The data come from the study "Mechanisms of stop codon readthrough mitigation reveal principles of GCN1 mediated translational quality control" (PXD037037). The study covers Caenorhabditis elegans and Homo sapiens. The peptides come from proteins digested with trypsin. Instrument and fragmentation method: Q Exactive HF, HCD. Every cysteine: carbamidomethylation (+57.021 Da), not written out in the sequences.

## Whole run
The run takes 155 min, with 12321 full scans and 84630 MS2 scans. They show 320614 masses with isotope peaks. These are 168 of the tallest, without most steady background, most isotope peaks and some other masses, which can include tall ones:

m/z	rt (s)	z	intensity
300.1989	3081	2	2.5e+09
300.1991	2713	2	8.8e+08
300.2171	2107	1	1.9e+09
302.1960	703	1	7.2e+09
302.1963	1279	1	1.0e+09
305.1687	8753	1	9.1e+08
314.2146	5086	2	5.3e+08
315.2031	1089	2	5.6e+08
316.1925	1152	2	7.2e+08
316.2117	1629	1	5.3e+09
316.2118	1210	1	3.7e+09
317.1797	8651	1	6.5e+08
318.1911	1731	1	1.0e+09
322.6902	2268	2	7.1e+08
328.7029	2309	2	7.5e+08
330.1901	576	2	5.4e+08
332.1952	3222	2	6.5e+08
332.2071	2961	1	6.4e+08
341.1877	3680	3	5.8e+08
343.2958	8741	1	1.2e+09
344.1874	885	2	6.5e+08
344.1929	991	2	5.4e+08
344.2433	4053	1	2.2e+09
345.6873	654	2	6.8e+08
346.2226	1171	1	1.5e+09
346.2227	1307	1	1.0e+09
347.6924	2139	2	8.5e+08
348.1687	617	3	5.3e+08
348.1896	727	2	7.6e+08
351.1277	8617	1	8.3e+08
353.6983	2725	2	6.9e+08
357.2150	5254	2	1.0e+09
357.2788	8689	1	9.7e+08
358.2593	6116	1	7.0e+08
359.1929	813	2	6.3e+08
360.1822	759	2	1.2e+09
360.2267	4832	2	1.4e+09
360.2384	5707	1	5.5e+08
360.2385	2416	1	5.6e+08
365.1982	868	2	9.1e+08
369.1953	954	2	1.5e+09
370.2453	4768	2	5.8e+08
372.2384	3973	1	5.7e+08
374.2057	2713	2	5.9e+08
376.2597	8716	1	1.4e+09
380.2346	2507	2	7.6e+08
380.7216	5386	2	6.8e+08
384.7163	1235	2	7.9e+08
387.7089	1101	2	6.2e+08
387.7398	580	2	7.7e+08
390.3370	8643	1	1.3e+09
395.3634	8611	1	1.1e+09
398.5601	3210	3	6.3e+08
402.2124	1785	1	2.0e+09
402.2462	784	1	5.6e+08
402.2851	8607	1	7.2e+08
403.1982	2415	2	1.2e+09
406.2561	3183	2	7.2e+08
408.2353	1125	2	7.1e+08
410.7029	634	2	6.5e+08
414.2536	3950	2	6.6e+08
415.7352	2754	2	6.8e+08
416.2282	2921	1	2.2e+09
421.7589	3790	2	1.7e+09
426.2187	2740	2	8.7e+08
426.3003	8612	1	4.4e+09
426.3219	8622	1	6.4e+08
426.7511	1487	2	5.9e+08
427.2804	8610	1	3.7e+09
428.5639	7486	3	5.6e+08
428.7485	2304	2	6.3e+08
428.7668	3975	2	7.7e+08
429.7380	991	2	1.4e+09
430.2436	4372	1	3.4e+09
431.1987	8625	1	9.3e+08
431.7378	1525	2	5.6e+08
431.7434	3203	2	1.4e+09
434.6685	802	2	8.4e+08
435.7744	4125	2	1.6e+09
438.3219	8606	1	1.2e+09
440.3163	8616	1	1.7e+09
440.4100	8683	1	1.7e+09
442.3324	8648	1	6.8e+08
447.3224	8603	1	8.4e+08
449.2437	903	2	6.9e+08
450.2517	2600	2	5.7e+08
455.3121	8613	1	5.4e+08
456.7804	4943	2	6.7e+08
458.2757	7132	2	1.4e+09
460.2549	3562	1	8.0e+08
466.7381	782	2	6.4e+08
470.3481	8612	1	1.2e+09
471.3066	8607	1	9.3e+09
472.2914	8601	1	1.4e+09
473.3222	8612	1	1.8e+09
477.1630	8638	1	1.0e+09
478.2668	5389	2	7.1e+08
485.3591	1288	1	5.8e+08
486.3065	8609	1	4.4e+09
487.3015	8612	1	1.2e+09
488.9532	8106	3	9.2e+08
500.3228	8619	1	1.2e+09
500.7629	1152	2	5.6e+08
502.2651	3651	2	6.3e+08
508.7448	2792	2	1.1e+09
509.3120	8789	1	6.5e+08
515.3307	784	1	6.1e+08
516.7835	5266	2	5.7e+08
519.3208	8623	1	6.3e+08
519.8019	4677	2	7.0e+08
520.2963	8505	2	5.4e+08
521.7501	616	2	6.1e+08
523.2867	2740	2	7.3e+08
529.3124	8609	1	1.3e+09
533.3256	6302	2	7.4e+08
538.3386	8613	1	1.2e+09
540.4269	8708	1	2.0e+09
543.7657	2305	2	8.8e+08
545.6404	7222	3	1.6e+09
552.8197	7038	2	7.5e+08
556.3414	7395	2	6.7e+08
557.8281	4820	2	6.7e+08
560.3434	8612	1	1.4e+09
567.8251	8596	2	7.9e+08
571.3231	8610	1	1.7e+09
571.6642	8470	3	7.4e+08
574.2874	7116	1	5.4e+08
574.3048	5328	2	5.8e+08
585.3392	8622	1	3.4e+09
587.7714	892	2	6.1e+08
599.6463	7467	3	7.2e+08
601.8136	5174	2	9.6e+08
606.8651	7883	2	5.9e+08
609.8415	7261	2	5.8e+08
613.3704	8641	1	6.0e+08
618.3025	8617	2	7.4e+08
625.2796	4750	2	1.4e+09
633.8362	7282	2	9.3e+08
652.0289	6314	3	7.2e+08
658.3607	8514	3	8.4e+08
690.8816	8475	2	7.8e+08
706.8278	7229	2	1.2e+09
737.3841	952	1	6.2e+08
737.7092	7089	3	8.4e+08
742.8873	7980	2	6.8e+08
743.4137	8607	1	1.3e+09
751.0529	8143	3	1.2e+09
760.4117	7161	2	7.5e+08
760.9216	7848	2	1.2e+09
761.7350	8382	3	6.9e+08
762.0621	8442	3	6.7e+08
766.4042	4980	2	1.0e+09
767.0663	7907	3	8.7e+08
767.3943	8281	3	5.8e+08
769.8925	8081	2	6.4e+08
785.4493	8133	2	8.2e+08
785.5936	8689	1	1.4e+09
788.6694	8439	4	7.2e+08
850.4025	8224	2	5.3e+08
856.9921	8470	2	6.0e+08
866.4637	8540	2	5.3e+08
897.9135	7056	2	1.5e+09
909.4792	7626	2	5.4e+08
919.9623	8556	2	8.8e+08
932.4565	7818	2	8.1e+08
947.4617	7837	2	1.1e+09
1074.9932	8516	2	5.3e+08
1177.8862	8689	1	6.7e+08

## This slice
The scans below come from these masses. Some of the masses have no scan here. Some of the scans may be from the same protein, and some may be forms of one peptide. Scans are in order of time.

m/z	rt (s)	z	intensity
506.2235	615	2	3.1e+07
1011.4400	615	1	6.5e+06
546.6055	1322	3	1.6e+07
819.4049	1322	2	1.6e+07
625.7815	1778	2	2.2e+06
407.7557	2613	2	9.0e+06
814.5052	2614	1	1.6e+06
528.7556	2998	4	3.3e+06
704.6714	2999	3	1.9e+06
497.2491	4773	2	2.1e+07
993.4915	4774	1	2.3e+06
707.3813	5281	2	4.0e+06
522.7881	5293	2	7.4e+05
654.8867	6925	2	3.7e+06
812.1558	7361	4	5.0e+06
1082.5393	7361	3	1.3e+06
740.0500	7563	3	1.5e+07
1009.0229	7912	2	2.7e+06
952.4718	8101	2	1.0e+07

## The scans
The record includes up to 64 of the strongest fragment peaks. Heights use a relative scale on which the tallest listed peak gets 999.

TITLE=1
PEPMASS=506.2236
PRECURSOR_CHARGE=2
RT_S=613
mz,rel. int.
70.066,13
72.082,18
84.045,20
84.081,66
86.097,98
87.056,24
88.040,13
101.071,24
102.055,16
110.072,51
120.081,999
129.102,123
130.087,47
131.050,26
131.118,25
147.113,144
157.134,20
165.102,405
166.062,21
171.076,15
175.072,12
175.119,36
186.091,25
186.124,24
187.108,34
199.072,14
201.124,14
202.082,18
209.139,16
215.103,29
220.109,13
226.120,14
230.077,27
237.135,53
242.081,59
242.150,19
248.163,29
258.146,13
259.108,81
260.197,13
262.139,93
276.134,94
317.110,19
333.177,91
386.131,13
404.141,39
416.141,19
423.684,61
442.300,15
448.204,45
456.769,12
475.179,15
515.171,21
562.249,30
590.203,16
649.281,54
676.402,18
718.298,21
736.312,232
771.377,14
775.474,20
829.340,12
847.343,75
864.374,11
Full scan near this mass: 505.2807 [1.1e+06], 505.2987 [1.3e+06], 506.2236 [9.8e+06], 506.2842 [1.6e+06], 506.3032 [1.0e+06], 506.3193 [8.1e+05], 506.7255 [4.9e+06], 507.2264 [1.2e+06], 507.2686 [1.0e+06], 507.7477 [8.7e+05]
Sequences that fit:
- FQSSNDADK - 99%
From: Endoplasmin homolog (enpl-1, Q22235)
Peak annotations:
imm. Q-NH3 84.05
imm. K-NH3 84.08
imm. N 87.06
imm. D 88.04
imm. Q 101.07
imm. F 120.08
y1-H2O 129.10
y1-NH3 130.09
y1 147.11
int. SS 175.07
int. SN 202.08
int. ND 230.08
b2-NH3 259.11
y2 262.14
b2 276.13
int. SND 317.11
y3 333.18
int. SSND 404.14
int. NDAD 416.14
y8-H2O^2 423.68
y4 448.20
y5 562.25
y6 649.28
y7-H2O 718.30
y7 736.31
y8-NH3 847.34
y8 864.37

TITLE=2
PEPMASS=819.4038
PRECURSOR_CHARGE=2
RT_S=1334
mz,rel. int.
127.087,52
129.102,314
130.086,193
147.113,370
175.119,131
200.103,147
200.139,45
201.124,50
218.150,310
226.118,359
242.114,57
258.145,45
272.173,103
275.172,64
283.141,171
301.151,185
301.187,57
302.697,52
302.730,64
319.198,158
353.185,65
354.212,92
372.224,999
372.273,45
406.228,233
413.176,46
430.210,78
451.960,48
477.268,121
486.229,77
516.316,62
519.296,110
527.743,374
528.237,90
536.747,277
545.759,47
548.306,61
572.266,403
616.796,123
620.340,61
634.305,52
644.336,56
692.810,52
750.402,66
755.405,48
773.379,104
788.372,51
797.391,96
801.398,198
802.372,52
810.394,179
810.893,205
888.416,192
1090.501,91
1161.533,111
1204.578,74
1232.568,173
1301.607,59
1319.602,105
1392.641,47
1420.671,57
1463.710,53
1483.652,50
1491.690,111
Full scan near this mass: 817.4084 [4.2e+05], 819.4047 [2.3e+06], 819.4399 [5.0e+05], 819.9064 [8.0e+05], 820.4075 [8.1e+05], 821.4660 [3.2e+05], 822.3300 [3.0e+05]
Sequences that fit:
- RVTASEEDTTAASTAK - 99%
From: Endoplasmin homolog (enpl-1, Q22235)
Peak annotations:
y1-H2O 129.10
y1-NH3 130.09
y1 147.11
y2-H2O 200.14
y2-NH3 201.12
y2 218.15
y3-H2O 301.19
y3 319.20
y4 406.23
y5 477.27
b9-H2O^2 486.23
b10-H2O^2 536.75
b10^2 545.76
y6 548.31
b11-H2O^2 572.27
b12^2 616.80
b6 644.34
y8 750.40
b7 773.38
precursor-H2O^2 810.39
precursor-NH3^2 810.89
b8 888.42
b10 1090.50
b11 1161.53
a12 1204.58
b12 1232.57
b13-H2O 1301.61
b13 1319.60
b14 1420.67
y15-H2O 1463.71
b15 1491.69

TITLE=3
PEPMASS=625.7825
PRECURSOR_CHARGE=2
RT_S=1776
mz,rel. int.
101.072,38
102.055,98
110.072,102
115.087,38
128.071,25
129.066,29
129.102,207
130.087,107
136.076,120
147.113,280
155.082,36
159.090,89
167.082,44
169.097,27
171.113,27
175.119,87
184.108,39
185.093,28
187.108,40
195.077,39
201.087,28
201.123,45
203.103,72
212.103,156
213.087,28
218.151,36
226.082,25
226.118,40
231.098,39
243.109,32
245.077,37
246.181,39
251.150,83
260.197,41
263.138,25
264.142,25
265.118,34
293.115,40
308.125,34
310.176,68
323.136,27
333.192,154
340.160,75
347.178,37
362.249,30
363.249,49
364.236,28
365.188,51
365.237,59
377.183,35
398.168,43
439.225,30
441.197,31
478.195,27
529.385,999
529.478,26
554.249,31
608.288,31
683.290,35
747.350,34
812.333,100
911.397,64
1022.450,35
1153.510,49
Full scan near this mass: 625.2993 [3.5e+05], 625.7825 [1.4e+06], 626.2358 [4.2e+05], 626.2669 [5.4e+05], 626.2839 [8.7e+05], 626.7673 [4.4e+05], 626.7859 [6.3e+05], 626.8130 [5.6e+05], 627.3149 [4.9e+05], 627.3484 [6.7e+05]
Sequences that fit:
- PNQVEEDEYK - 99%
From: Endoplasmin homolog (enpl-1, Q22235)
Peak annotations:
imm. Q 101.07
imm. E 102.06
y1-H2O 129.10
y1-NH3 130.09
imm. Y 136.08
y1 147.11
a2 184.11
b2-NH3 195.08
b2 212.10
y2 310.18
b3-NH3 323.14
b3 340.16
b4 439.23
y4 554.25
y5 683.29
b7 812.33
y7 911.40
y8-NH3 1022.45
y9 1153.51

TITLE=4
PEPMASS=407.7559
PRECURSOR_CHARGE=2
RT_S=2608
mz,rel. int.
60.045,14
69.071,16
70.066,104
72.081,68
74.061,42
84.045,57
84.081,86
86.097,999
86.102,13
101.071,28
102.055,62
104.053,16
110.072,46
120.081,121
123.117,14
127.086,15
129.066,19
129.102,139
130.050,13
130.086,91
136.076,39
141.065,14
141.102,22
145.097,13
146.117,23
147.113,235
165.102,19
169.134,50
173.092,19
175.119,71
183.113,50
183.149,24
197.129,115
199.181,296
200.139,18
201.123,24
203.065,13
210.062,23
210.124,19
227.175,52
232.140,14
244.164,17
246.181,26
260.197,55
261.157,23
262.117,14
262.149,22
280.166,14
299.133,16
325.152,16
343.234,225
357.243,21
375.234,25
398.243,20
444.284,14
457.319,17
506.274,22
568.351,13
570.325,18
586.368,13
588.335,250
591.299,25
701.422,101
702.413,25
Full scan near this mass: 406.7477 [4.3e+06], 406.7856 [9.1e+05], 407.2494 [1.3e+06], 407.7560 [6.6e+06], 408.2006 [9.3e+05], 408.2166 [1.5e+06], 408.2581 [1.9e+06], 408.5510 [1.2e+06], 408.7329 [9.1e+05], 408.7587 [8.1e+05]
Sequences that fit:
- ILGSTPVK - 99%
From: Strictosidine synthase conserved region domain-containing protein (CELE_T12G3.4, Q22437)
Peak annotations:
imm. S 60.05
imm. P 70.07
imm. V 72.08
imm. T 74.06
imm. K-NH3 84.08
imm. L/I 86.10
y1-H2O 129.10
y1-NH3 130.09
y1 147.11
int. PV-CO 169.13
int. PV 197.13
a2 199.18
b2 227.18
y2 246.18
y3 343.23
y4 444.28
y6-H2O 570.33
y6 588.34
y7 701.42

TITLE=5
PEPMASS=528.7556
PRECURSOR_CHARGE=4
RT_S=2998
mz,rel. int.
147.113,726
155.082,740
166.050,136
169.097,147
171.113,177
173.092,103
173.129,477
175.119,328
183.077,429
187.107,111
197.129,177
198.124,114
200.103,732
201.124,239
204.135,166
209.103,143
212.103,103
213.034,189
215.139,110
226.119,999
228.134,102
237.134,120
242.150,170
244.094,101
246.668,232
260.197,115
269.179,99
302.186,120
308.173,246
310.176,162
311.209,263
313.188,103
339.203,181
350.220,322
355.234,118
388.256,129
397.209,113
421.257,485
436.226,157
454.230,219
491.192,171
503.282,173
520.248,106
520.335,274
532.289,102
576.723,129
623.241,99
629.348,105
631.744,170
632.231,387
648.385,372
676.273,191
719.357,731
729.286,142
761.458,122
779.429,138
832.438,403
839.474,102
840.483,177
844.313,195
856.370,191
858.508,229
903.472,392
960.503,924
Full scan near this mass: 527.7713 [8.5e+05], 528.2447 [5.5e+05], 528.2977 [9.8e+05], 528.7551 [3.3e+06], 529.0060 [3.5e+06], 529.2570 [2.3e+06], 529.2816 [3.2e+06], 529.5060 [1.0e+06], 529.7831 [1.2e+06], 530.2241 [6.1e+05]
Sequences that fit:
- IVHAVQLAQGNHDCDGSYK - 99%
From: Strictosidine synthase conserved region domain-containing protein (CELE_T12G3.4, Q22437)
Peak annotations:
y1 147.11
int. VHA 308.17
y2 310.18
int. QLA 313.19
b3 350.22
y3 397.21
b4 421.26
y4 454.23
y8^2 491.19
y10^2 576.72
y11-H2O^2 631.74
b6 648.39
y12^2 676.27
y6 729.29
y7 844.31

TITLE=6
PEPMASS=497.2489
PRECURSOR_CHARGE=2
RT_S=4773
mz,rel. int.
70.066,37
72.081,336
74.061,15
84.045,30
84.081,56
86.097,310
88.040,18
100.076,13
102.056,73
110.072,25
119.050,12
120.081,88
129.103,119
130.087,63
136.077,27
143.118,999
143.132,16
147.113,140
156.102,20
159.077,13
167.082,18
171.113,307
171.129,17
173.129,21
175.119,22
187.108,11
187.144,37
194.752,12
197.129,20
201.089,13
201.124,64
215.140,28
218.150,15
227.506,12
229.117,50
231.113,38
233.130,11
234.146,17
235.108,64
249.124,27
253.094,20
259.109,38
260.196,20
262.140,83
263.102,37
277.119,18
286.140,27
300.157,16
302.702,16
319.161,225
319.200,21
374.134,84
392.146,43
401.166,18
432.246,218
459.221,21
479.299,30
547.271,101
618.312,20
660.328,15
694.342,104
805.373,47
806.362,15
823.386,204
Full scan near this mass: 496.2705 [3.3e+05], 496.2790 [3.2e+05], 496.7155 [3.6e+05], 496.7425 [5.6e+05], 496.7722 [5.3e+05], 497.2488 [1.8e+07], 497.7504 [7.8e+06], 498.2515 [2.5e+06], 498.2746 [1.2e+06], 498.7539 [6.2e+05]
Sequences that fit:
- AVEFDLGDK - 99%
From: Strictosidine synthase conserved region domain-containing protein (CELE_T12G3.4, Q22437)
Peak annotations:
imm. V 72.08
imm. E-H2O 84.05
imm. K-NH3 84.08
imm. L/I 86.10
imm. D 88.04
imm. E 102.06
imm. F 120.08
y1-H2O 129.10
y1-NH3 130.09
a2 143.12
y1 147.11
b2 171.11
int. VE-CO 201.12
int. VE 229.12
int. FD-CO 235.11
int. EF-CO 249.12
int. EF-H2O 259.11
y2 262.14
int. FD 263.10
int. EF 277.12
int. DLG 286.14
b3 300.16
y3 319.16
int. EFD-H2O 374.13
int. EFD 392.15
int. DLGD 401.17
y4 432.25
y5 547.27
y6 694.34
y7-H2O 805.37
y7-NH3 806.36
y7 823.39

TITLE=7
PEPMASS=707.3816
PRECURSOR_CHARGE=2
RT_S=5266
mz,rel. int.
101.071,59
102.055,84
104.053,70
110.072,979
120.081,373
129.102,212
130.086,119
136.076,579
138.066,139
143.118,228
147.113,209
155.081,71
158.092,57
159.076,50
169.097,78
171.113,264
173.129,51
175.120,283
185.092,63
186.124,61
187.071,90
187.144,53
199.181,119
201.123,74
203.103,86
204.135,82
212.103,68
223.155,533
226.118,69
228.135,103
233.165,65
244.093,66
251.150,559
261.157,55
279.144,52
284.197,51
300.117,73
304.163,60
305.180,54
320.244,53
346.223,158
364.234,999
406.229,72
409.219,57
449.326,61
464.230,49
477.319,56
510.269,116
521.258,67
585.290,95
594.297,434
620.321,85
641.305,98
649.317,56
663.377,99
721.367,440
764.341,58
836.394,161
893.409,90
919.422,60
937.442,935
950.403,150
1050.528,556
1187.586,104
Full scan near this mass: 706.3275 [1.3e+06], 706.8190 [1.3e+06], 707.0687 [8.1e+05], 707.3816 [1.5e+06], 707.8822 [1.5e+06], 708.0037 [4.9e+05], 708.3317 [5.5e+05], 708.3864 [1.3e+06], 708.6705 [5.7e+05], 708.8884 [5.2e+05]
Sequences that fit:
- LLHITDTGVGMTR - 99%
From: Endoplasmin homolog (enpl-1, Q22235)
Peak annotations:
imm. M 104.05
imm. H 110.07
y1-NH3 158.09
int. TG 159.08
y1 175.12
a2 199.18
int. LH-CO 223.16
int. LH 251.15
b3-H2O 346.22
b3 364.23
a4 449.33
y4 464.23
b4 477.32
y11-H2O^2 585.29
y11^2 594.30
y6 620.32
y7 721.37
y8 836.39
y9 937.44
y10 1050.53
y11 1187.59

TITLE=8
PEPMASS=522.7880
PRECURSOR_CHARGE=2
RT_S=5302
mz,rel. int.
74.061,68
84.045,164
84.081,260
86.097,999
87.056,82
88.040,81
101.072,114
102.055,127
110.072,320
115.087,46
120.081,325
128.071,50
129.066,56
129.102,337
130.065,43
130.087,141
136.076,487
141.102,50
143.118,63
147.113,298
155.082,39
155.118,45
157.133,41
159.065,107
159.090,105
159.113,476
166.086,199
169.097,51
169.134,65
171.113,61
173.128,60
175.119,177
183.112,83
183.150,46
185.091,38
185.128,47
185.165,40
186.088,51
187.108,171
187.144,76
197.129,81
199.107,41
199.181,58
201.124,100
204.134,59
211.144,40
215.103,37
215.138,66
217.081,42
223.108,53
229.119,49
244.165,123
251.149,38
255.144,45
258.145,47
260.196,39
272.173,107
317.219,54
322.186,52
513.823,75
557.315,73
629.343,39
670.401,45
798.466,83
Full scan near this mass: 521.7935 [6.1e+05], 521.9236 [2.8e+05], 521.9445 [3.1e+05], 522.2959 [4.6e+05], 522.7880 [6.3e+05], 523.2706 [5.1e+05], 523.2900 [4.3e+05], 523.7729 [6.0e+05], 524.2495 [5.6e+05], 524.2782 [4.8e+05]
Sequences that fit:
- VM[+15.9949]QIWVPR - 99%
From: Strictosidine synthase conserved region domain-containing protein (CELE_T12G3.4, Q22437)
Peak annotations:
imm. Q-NH3 84.05
imm. L/I 86.10
imm. Q 101.07
imm. W 159.09
y1 175.12
b2-CH4SO 183.11
y2-NH3 255.14
y2 272.17
y4 557.32
y5 670.40
y6 798.47

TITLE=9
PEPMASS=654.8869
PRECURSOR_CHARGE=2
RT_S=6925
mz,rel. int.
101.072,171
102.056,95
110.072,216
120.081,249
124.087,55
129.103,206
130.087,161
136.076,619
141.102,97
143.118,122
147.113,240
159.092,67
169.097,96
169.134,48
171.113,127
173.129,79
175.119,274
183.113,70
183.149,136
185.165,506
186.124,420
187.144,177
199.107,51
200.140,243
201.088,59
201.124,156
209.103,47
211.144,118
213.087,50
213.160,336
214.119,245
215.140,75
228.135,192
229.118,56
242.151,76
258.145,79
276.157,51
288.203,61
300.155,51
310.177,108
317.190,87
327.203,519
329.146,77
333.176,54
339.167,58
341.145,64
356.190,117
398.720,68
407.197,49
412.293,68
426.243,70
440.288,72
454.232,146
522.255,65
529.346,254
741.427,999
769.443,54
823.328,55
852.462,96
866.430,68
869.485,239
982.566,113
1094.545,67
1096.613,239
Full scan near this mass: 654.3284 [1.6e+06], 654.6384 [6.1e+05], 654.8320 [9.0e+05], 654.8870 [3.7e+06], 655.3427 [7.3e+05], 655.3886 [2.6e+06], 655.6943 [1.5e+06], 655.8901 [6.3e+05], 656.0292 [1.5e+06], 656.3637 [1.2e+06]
Sequences that fit:
- LVNLQPDQIIR - 99%
From: MYND-type domain-containing protein (pdcd-2, Q21826)
Peak annotations:
imm. Q 101.07
y1 175.12
a2 185.17
b2 213.16
y2 288.20
b3-NH3 310.18
b3 327.20
int. QPD 341.15
a4 412.29
y7-H2O^2 426.24
b4 440.29
int. LQPD 454.23
y4 529.35
y6 741.43
y7-NH3 852.46
y7 869.49
y8 982.57
y9 1096.61

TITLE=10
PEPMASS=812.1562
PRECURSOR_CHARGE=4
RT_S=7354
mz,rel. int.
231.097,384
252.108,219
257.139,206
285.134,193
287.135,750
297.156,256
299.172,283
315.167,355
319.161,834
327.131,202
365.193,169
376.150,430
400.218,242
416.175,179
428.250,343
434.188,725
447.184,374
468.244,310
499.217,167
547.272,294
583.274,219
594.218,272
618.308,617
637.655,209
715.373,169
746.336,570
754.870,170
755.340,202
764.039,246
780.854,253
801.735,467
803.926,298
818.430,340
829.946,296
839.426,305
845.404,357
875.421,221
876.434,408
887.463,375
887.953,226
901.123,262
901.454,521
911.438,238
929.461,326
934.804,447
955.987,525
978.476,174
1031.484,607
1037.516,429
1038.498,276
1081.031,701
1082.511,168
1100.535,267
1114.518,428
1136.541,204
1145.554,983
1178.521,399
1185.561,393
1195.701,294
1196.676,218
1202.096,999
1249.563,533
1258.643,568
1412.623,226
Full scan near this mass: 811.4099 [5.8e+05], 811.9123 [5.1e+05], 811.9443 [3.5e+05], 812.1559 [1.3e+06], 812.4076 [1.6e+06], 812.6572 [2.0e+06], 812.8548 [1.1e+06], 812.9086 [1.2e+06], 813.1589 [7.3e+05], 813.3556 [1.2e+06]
Sequences that fit:
- VNTETGQIIESYHDQTGRVEAVSIAIDDGK - 99%
From: Strictosidine synthase conserved region domain-containing protein (CELE_T12G3.4, Q22437)
Peak annotations:
int. TE 231.10
int. TGQ 287.14
b3-H2O 297.16
int. GQI 299.17
b3 315.17
y3 319.16
int. TGQI 400.22
y4-H2O 416.18
y4 434.19
y5 547.27
y6 618.31
y18^3 637.66
y14^2 715.37
y21^3 764.04
y22^3 801.74
y8 818.43
y16^2 829.95
y23^3 839.43
y17^2 887.46
y25^3 901.12
y25^3 13C 901.45
y26^3 934.80
y18^2 955.99
y19^2 1037.52
y20^2 1081.03
y11-NH3 1100.54
y21-H2O^2 1136.54
y21^2 1145.55
y22^2 1202.10
y23^2 1258.64

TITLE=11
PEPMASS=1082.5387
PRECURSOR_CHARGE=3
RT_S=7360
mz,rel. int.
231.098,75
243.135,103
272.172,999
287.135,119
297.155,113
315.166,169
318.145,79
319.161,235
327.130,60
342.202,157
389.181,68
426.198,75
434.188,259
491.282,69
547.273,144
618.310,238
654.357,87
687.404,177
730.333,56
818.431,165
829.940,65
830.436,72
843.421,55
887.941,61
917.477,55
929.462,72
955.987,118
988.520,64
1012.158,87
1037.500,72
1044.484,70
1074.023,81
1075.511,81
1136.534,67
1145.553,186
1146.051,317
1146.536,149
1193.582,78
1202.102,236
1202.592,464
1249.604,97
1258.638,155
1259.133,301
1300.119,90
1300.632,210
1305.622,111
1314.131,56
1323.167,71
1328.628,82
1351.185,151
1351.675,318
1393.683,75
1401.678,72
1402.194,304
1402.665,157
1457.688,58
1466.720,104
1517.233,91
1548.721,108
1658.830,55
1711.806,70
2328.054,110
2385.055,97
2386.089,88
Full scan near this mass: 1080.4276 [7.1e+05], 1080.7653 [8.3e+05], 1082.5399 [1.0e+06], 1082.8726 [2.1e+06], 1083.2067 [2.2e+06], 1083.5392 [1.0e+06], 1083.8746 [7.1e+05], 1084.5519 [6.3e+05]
Same neutral mass as scan 10, at another charge and at about the same time. The peaks in common include scan 10's y6, y8, y16^2, y18^2, y19^2, y21^2, y22^2 and y23^2.
Sequences that fit:
- VNTETGQIIESYHDQTGRVEAVSIAIDDGK - 99%
From: Strictosidine synthase conserved region domain-containing protein (CELE_T12G3.4, Q22437)
Peak annotations:
int. TGQ 287.14
b3-H2O 297.16
b3 315.17
y3 319.16
b4-H2O 426.20
y4 434.19
y5 547.27
y6 618.31
b7 730.33
y8 818.43
y16^2 829.94
y16^2 13C 830.44
b8 843.42
y9 917.48
y18^2 955.99
y10 988.52
y19^2 1037.50
y21-H2O^2 1136.53
y21^2 1145.55
y21^2 13C 1146.05
y22-NH3^2 1193.58
y22^2 1202.10
b23-NH3^2 1249.60
y23^2 1258.64
y23^2 13C 1259.13
b24-H2O^2 1305.62
y24-NH3^2 1314.13
y25^2 1351.19
y25^2 13C 1351.68
y26^2 1401.68
y27-NH3^2 1457.69

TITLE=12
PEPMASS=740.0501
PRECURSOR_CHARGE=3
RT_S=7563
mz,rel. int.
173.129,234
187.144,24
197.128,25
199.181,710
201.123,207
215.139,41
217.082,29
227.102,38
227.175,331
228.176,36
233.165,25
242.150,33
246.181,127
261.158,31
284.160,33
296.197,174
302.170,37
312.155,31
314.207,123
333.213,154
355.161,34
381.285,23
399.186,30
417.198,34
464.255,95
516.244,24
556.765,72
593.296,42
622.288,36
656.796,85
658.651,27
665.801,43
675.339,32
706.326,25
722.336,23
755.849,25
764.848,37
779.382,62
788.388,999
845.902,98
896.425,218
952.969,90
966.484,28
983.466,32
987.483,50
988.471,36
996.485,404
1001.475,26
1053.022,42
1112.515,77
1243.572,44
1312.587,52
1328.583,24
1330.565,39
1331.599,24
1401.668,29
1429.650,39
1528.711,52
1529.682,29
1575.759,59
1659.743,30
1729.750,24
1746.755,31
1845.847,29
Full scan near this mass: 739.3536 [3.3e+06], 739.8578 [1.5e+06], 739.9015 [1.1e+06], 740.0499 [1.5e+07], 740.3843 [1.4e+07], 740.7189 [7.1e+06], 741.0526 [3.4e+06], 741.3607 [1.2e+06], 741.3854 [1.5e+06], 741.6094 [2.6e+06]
Sequences that fit:
- LLSLTDPEQLRETEEMSVK - 99%
From: Endoplasmin homolog (enpl-1, Q22235)
Peak annotations:
int. LS-CO 173.13
int. LT-CO 187.14
int. LT-H2O 197.13
a2 199.18
int. LS 201.12
int. LT 215.14
int. TD 217.08
int. PE 227.10
b2 227.18
int. QL 242.15
y2 246.18
int. SLT-H2O 284.16
b3-H2O 296.20
int. SLT 302.17
b3 314.21
y3 333.21
int. PEQ 355.16
int. SLTD 417.20
y4 464.26
int. RETE 516.24
y5 593.30
y11^2 675.34
y6 722.34
y13-H2O^2 779.38
y13^2 788.39
y14^2 845.90
y15^2 896.43
y16^2 952.97
y17-H2O^2 987.48
y17^2 996.49
y18^2 1053.02
y13 1575.76

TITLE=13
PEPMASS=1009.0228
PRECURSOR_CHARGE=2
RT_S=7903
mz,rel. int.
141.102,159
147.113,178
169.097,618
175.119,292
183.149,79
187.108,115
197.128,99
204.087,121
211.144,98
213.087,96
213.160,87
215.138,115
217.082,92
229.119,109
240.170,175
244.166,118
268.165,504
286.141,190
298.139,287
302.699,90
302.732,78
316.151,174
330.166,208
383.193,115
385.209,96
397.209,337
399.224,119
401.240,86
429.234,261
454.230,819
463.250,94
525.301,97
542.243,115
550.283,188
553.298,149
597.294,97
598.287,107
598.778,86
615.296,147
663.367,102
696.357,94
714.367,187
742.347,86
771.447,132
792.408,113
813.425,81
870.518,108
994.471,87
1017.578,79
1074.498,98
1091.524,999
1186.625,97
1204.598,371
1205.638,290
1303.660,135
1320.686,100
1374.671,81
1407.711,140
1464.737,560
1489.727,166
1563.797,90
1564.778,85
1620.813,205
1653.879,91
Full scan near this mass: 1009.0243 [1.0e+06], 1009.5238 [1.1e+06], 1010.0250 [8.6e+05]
Sequences that fit:
- VSELVDAVIPSDELSNTTK - 99%
From: Protein npp-24 (npp-24, Q09372)
Peak annotations:
y1 147.11
b2-H2O 169.10
b2 187.11
int. VDA 286.14
b3-H2O 298.14
b3 316.15
int. SEL 330.17
int. VDAV 385.21
int. LVDA 399.22
a4 401.24
b4 429.23
y4 463.25
int. PSDEL 542.24
y5 550.28
y6 663.37
b7-H2O 696.36
b7 714.37
y7 792.41
b8 813.43
y9 994.47
y10-NH3 1074.50
y10 1091.52
y11 1204.60
y12 1303.66
y14 1489.73

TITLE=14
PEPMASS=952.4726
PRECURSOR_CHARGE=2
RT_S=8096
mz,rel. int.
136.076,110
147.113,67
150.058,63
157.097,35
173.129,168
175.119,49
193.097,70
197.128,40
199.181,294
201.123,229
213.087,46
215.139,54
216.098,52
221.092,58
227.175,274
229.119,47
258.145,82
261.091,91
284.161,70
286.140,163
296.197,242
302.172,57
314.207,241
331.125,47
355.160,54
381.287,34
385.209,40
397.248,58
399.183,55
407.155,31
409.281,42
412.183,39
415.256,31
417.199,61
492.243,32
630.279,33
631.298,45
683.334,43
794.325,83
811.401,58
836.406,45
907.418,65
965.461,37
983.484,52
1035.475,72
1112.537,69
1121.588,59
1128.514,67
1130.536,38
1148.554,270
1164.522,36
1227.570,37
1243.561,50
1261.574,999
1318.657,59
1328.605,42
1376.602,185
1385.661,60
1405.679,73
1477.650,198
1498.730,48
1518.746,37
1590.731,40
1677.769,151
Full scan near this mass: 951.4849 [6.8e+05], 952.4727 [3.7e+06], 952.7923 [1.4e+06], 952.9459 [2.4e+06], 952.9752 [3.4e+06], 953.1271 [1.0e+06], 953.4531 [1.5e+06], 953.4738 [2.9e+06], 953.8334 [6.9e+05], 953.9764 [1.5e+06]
Compared with scan 12, the neutral mass is about 314.20 Da lighter. Shared peaks include scan 12's b2 and b3. Moved by the same mass: scan 12's y4 to 150.06 (y1 here), y13 to 1261.57 (y10 here).
Sequences that fit:
- LLSLTDPEQLRETEEM - 99%
From: Endoplasmin homolog (enpl-1, Q22235)
Peak annotations:
y1 150.06
int. LS-CO 173.13
int. LT-H2O 197.13
a2 199.18
int. LS 201.12
int. DP 213.09
int. LT 215.14
b2 227.18
y2-H2O 261.09
int. SLT-H2O 284.16
b3-H2O 296.20
int. SLT 302.17
b3 314.21
int. PEQ 355.16
b4-H2O 409.28
int. LSLT 415.26
int. SLTD 417.20
y7 907.42
y8 1035.48
y9 1164.52
y10-H2O 1243.56
y10 1261.57
y11 1376.60
y12 1477.65
y13 1590.73
y14 1677.77

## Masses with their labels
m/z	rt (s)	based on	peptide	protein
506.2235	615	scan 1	FQSSNDADK	enpl-1
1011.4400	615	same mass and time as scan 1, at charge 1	FQSSNDADK	enpl-1
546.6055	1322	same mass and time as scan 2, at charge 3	RVTASEEDTTAASTAK	enpl-1
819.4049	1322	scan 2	RVTASEEDTTAASTAK	enpl-1
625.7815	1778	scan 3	PNQVEEDEYK	enpl-1
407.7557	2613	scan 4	ILGSTPVK	Strictosidine synthase conserved region domain-containing protein (Q22437)
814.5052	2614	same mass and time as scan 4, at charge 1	ILGSTPVK	Strictosidine synthase conserved region domain-containing protein (Q22437)
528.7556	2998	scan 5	IVHAVQLAQGNHDCDGSYK	Strictosidine synthase conserved region domain-containing protein (Q22437)
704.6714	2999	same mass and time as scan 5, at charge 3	IVHAVQLAQGNHDCDGSYK	Strictosidine synthase conserved region domain-containing protein (Q22437)
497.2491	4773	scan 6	AVEFDLGDK	Strictosidine synthase conserved region domain-containing protein (Q22437)
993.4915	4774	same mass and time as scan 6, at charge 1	AVEFDLGDK	Strictosidine synthase conserved region domain-containing protein (Q22437)
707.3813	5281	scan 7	LLHITDTGVGMTR	enpl-1
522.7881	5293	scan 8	VM[+15.9949]QIWVPR	Strictosidine synthase conserved region domain-containing protein (Q22437)
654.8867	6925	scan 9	LVNLQPDQIIR	pdcd-2
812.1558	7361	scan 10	VNTETGQIIESYHDQTGRVEAVSIAIDDGK	Strictosidine synthase conserved region domain-containing protein (Q22437)
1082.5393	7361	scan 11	VNTETGQIIESYHDQTGRVEAVSIAIDDGK	Strictosidine synthase conserved region domain-containing protein (Q22437)
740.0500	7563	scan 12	LLSLTDPEQLRETEEMSVK	enpl-1
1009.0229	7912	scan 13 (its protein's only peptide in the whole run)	VSELVDAVIPSDELSNTTK	npp-24 (rests on one peptide)
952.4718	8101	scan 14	LLSLTDPEQLRETEEM	enpl-1

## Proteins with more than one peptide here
- Scans 1, 2, 3, 7, 12 and 14: 6 peptides of Endoplasmin homolog (enpl-1, Q22235). These scans cover residues 105-123, 132-144, 326-335, 489-497 and 677-692 of its 760 residues.
- Scans 4, 5, 6, 8, 10 and 11: 5 peptides of Strictosidine synthase conserved region domain-containing protein (CELE_T12G3.4, Q22437). These scans cover residues 44-51, 77-85, 145-163, 310-317 and 400-429 of its 447 residues.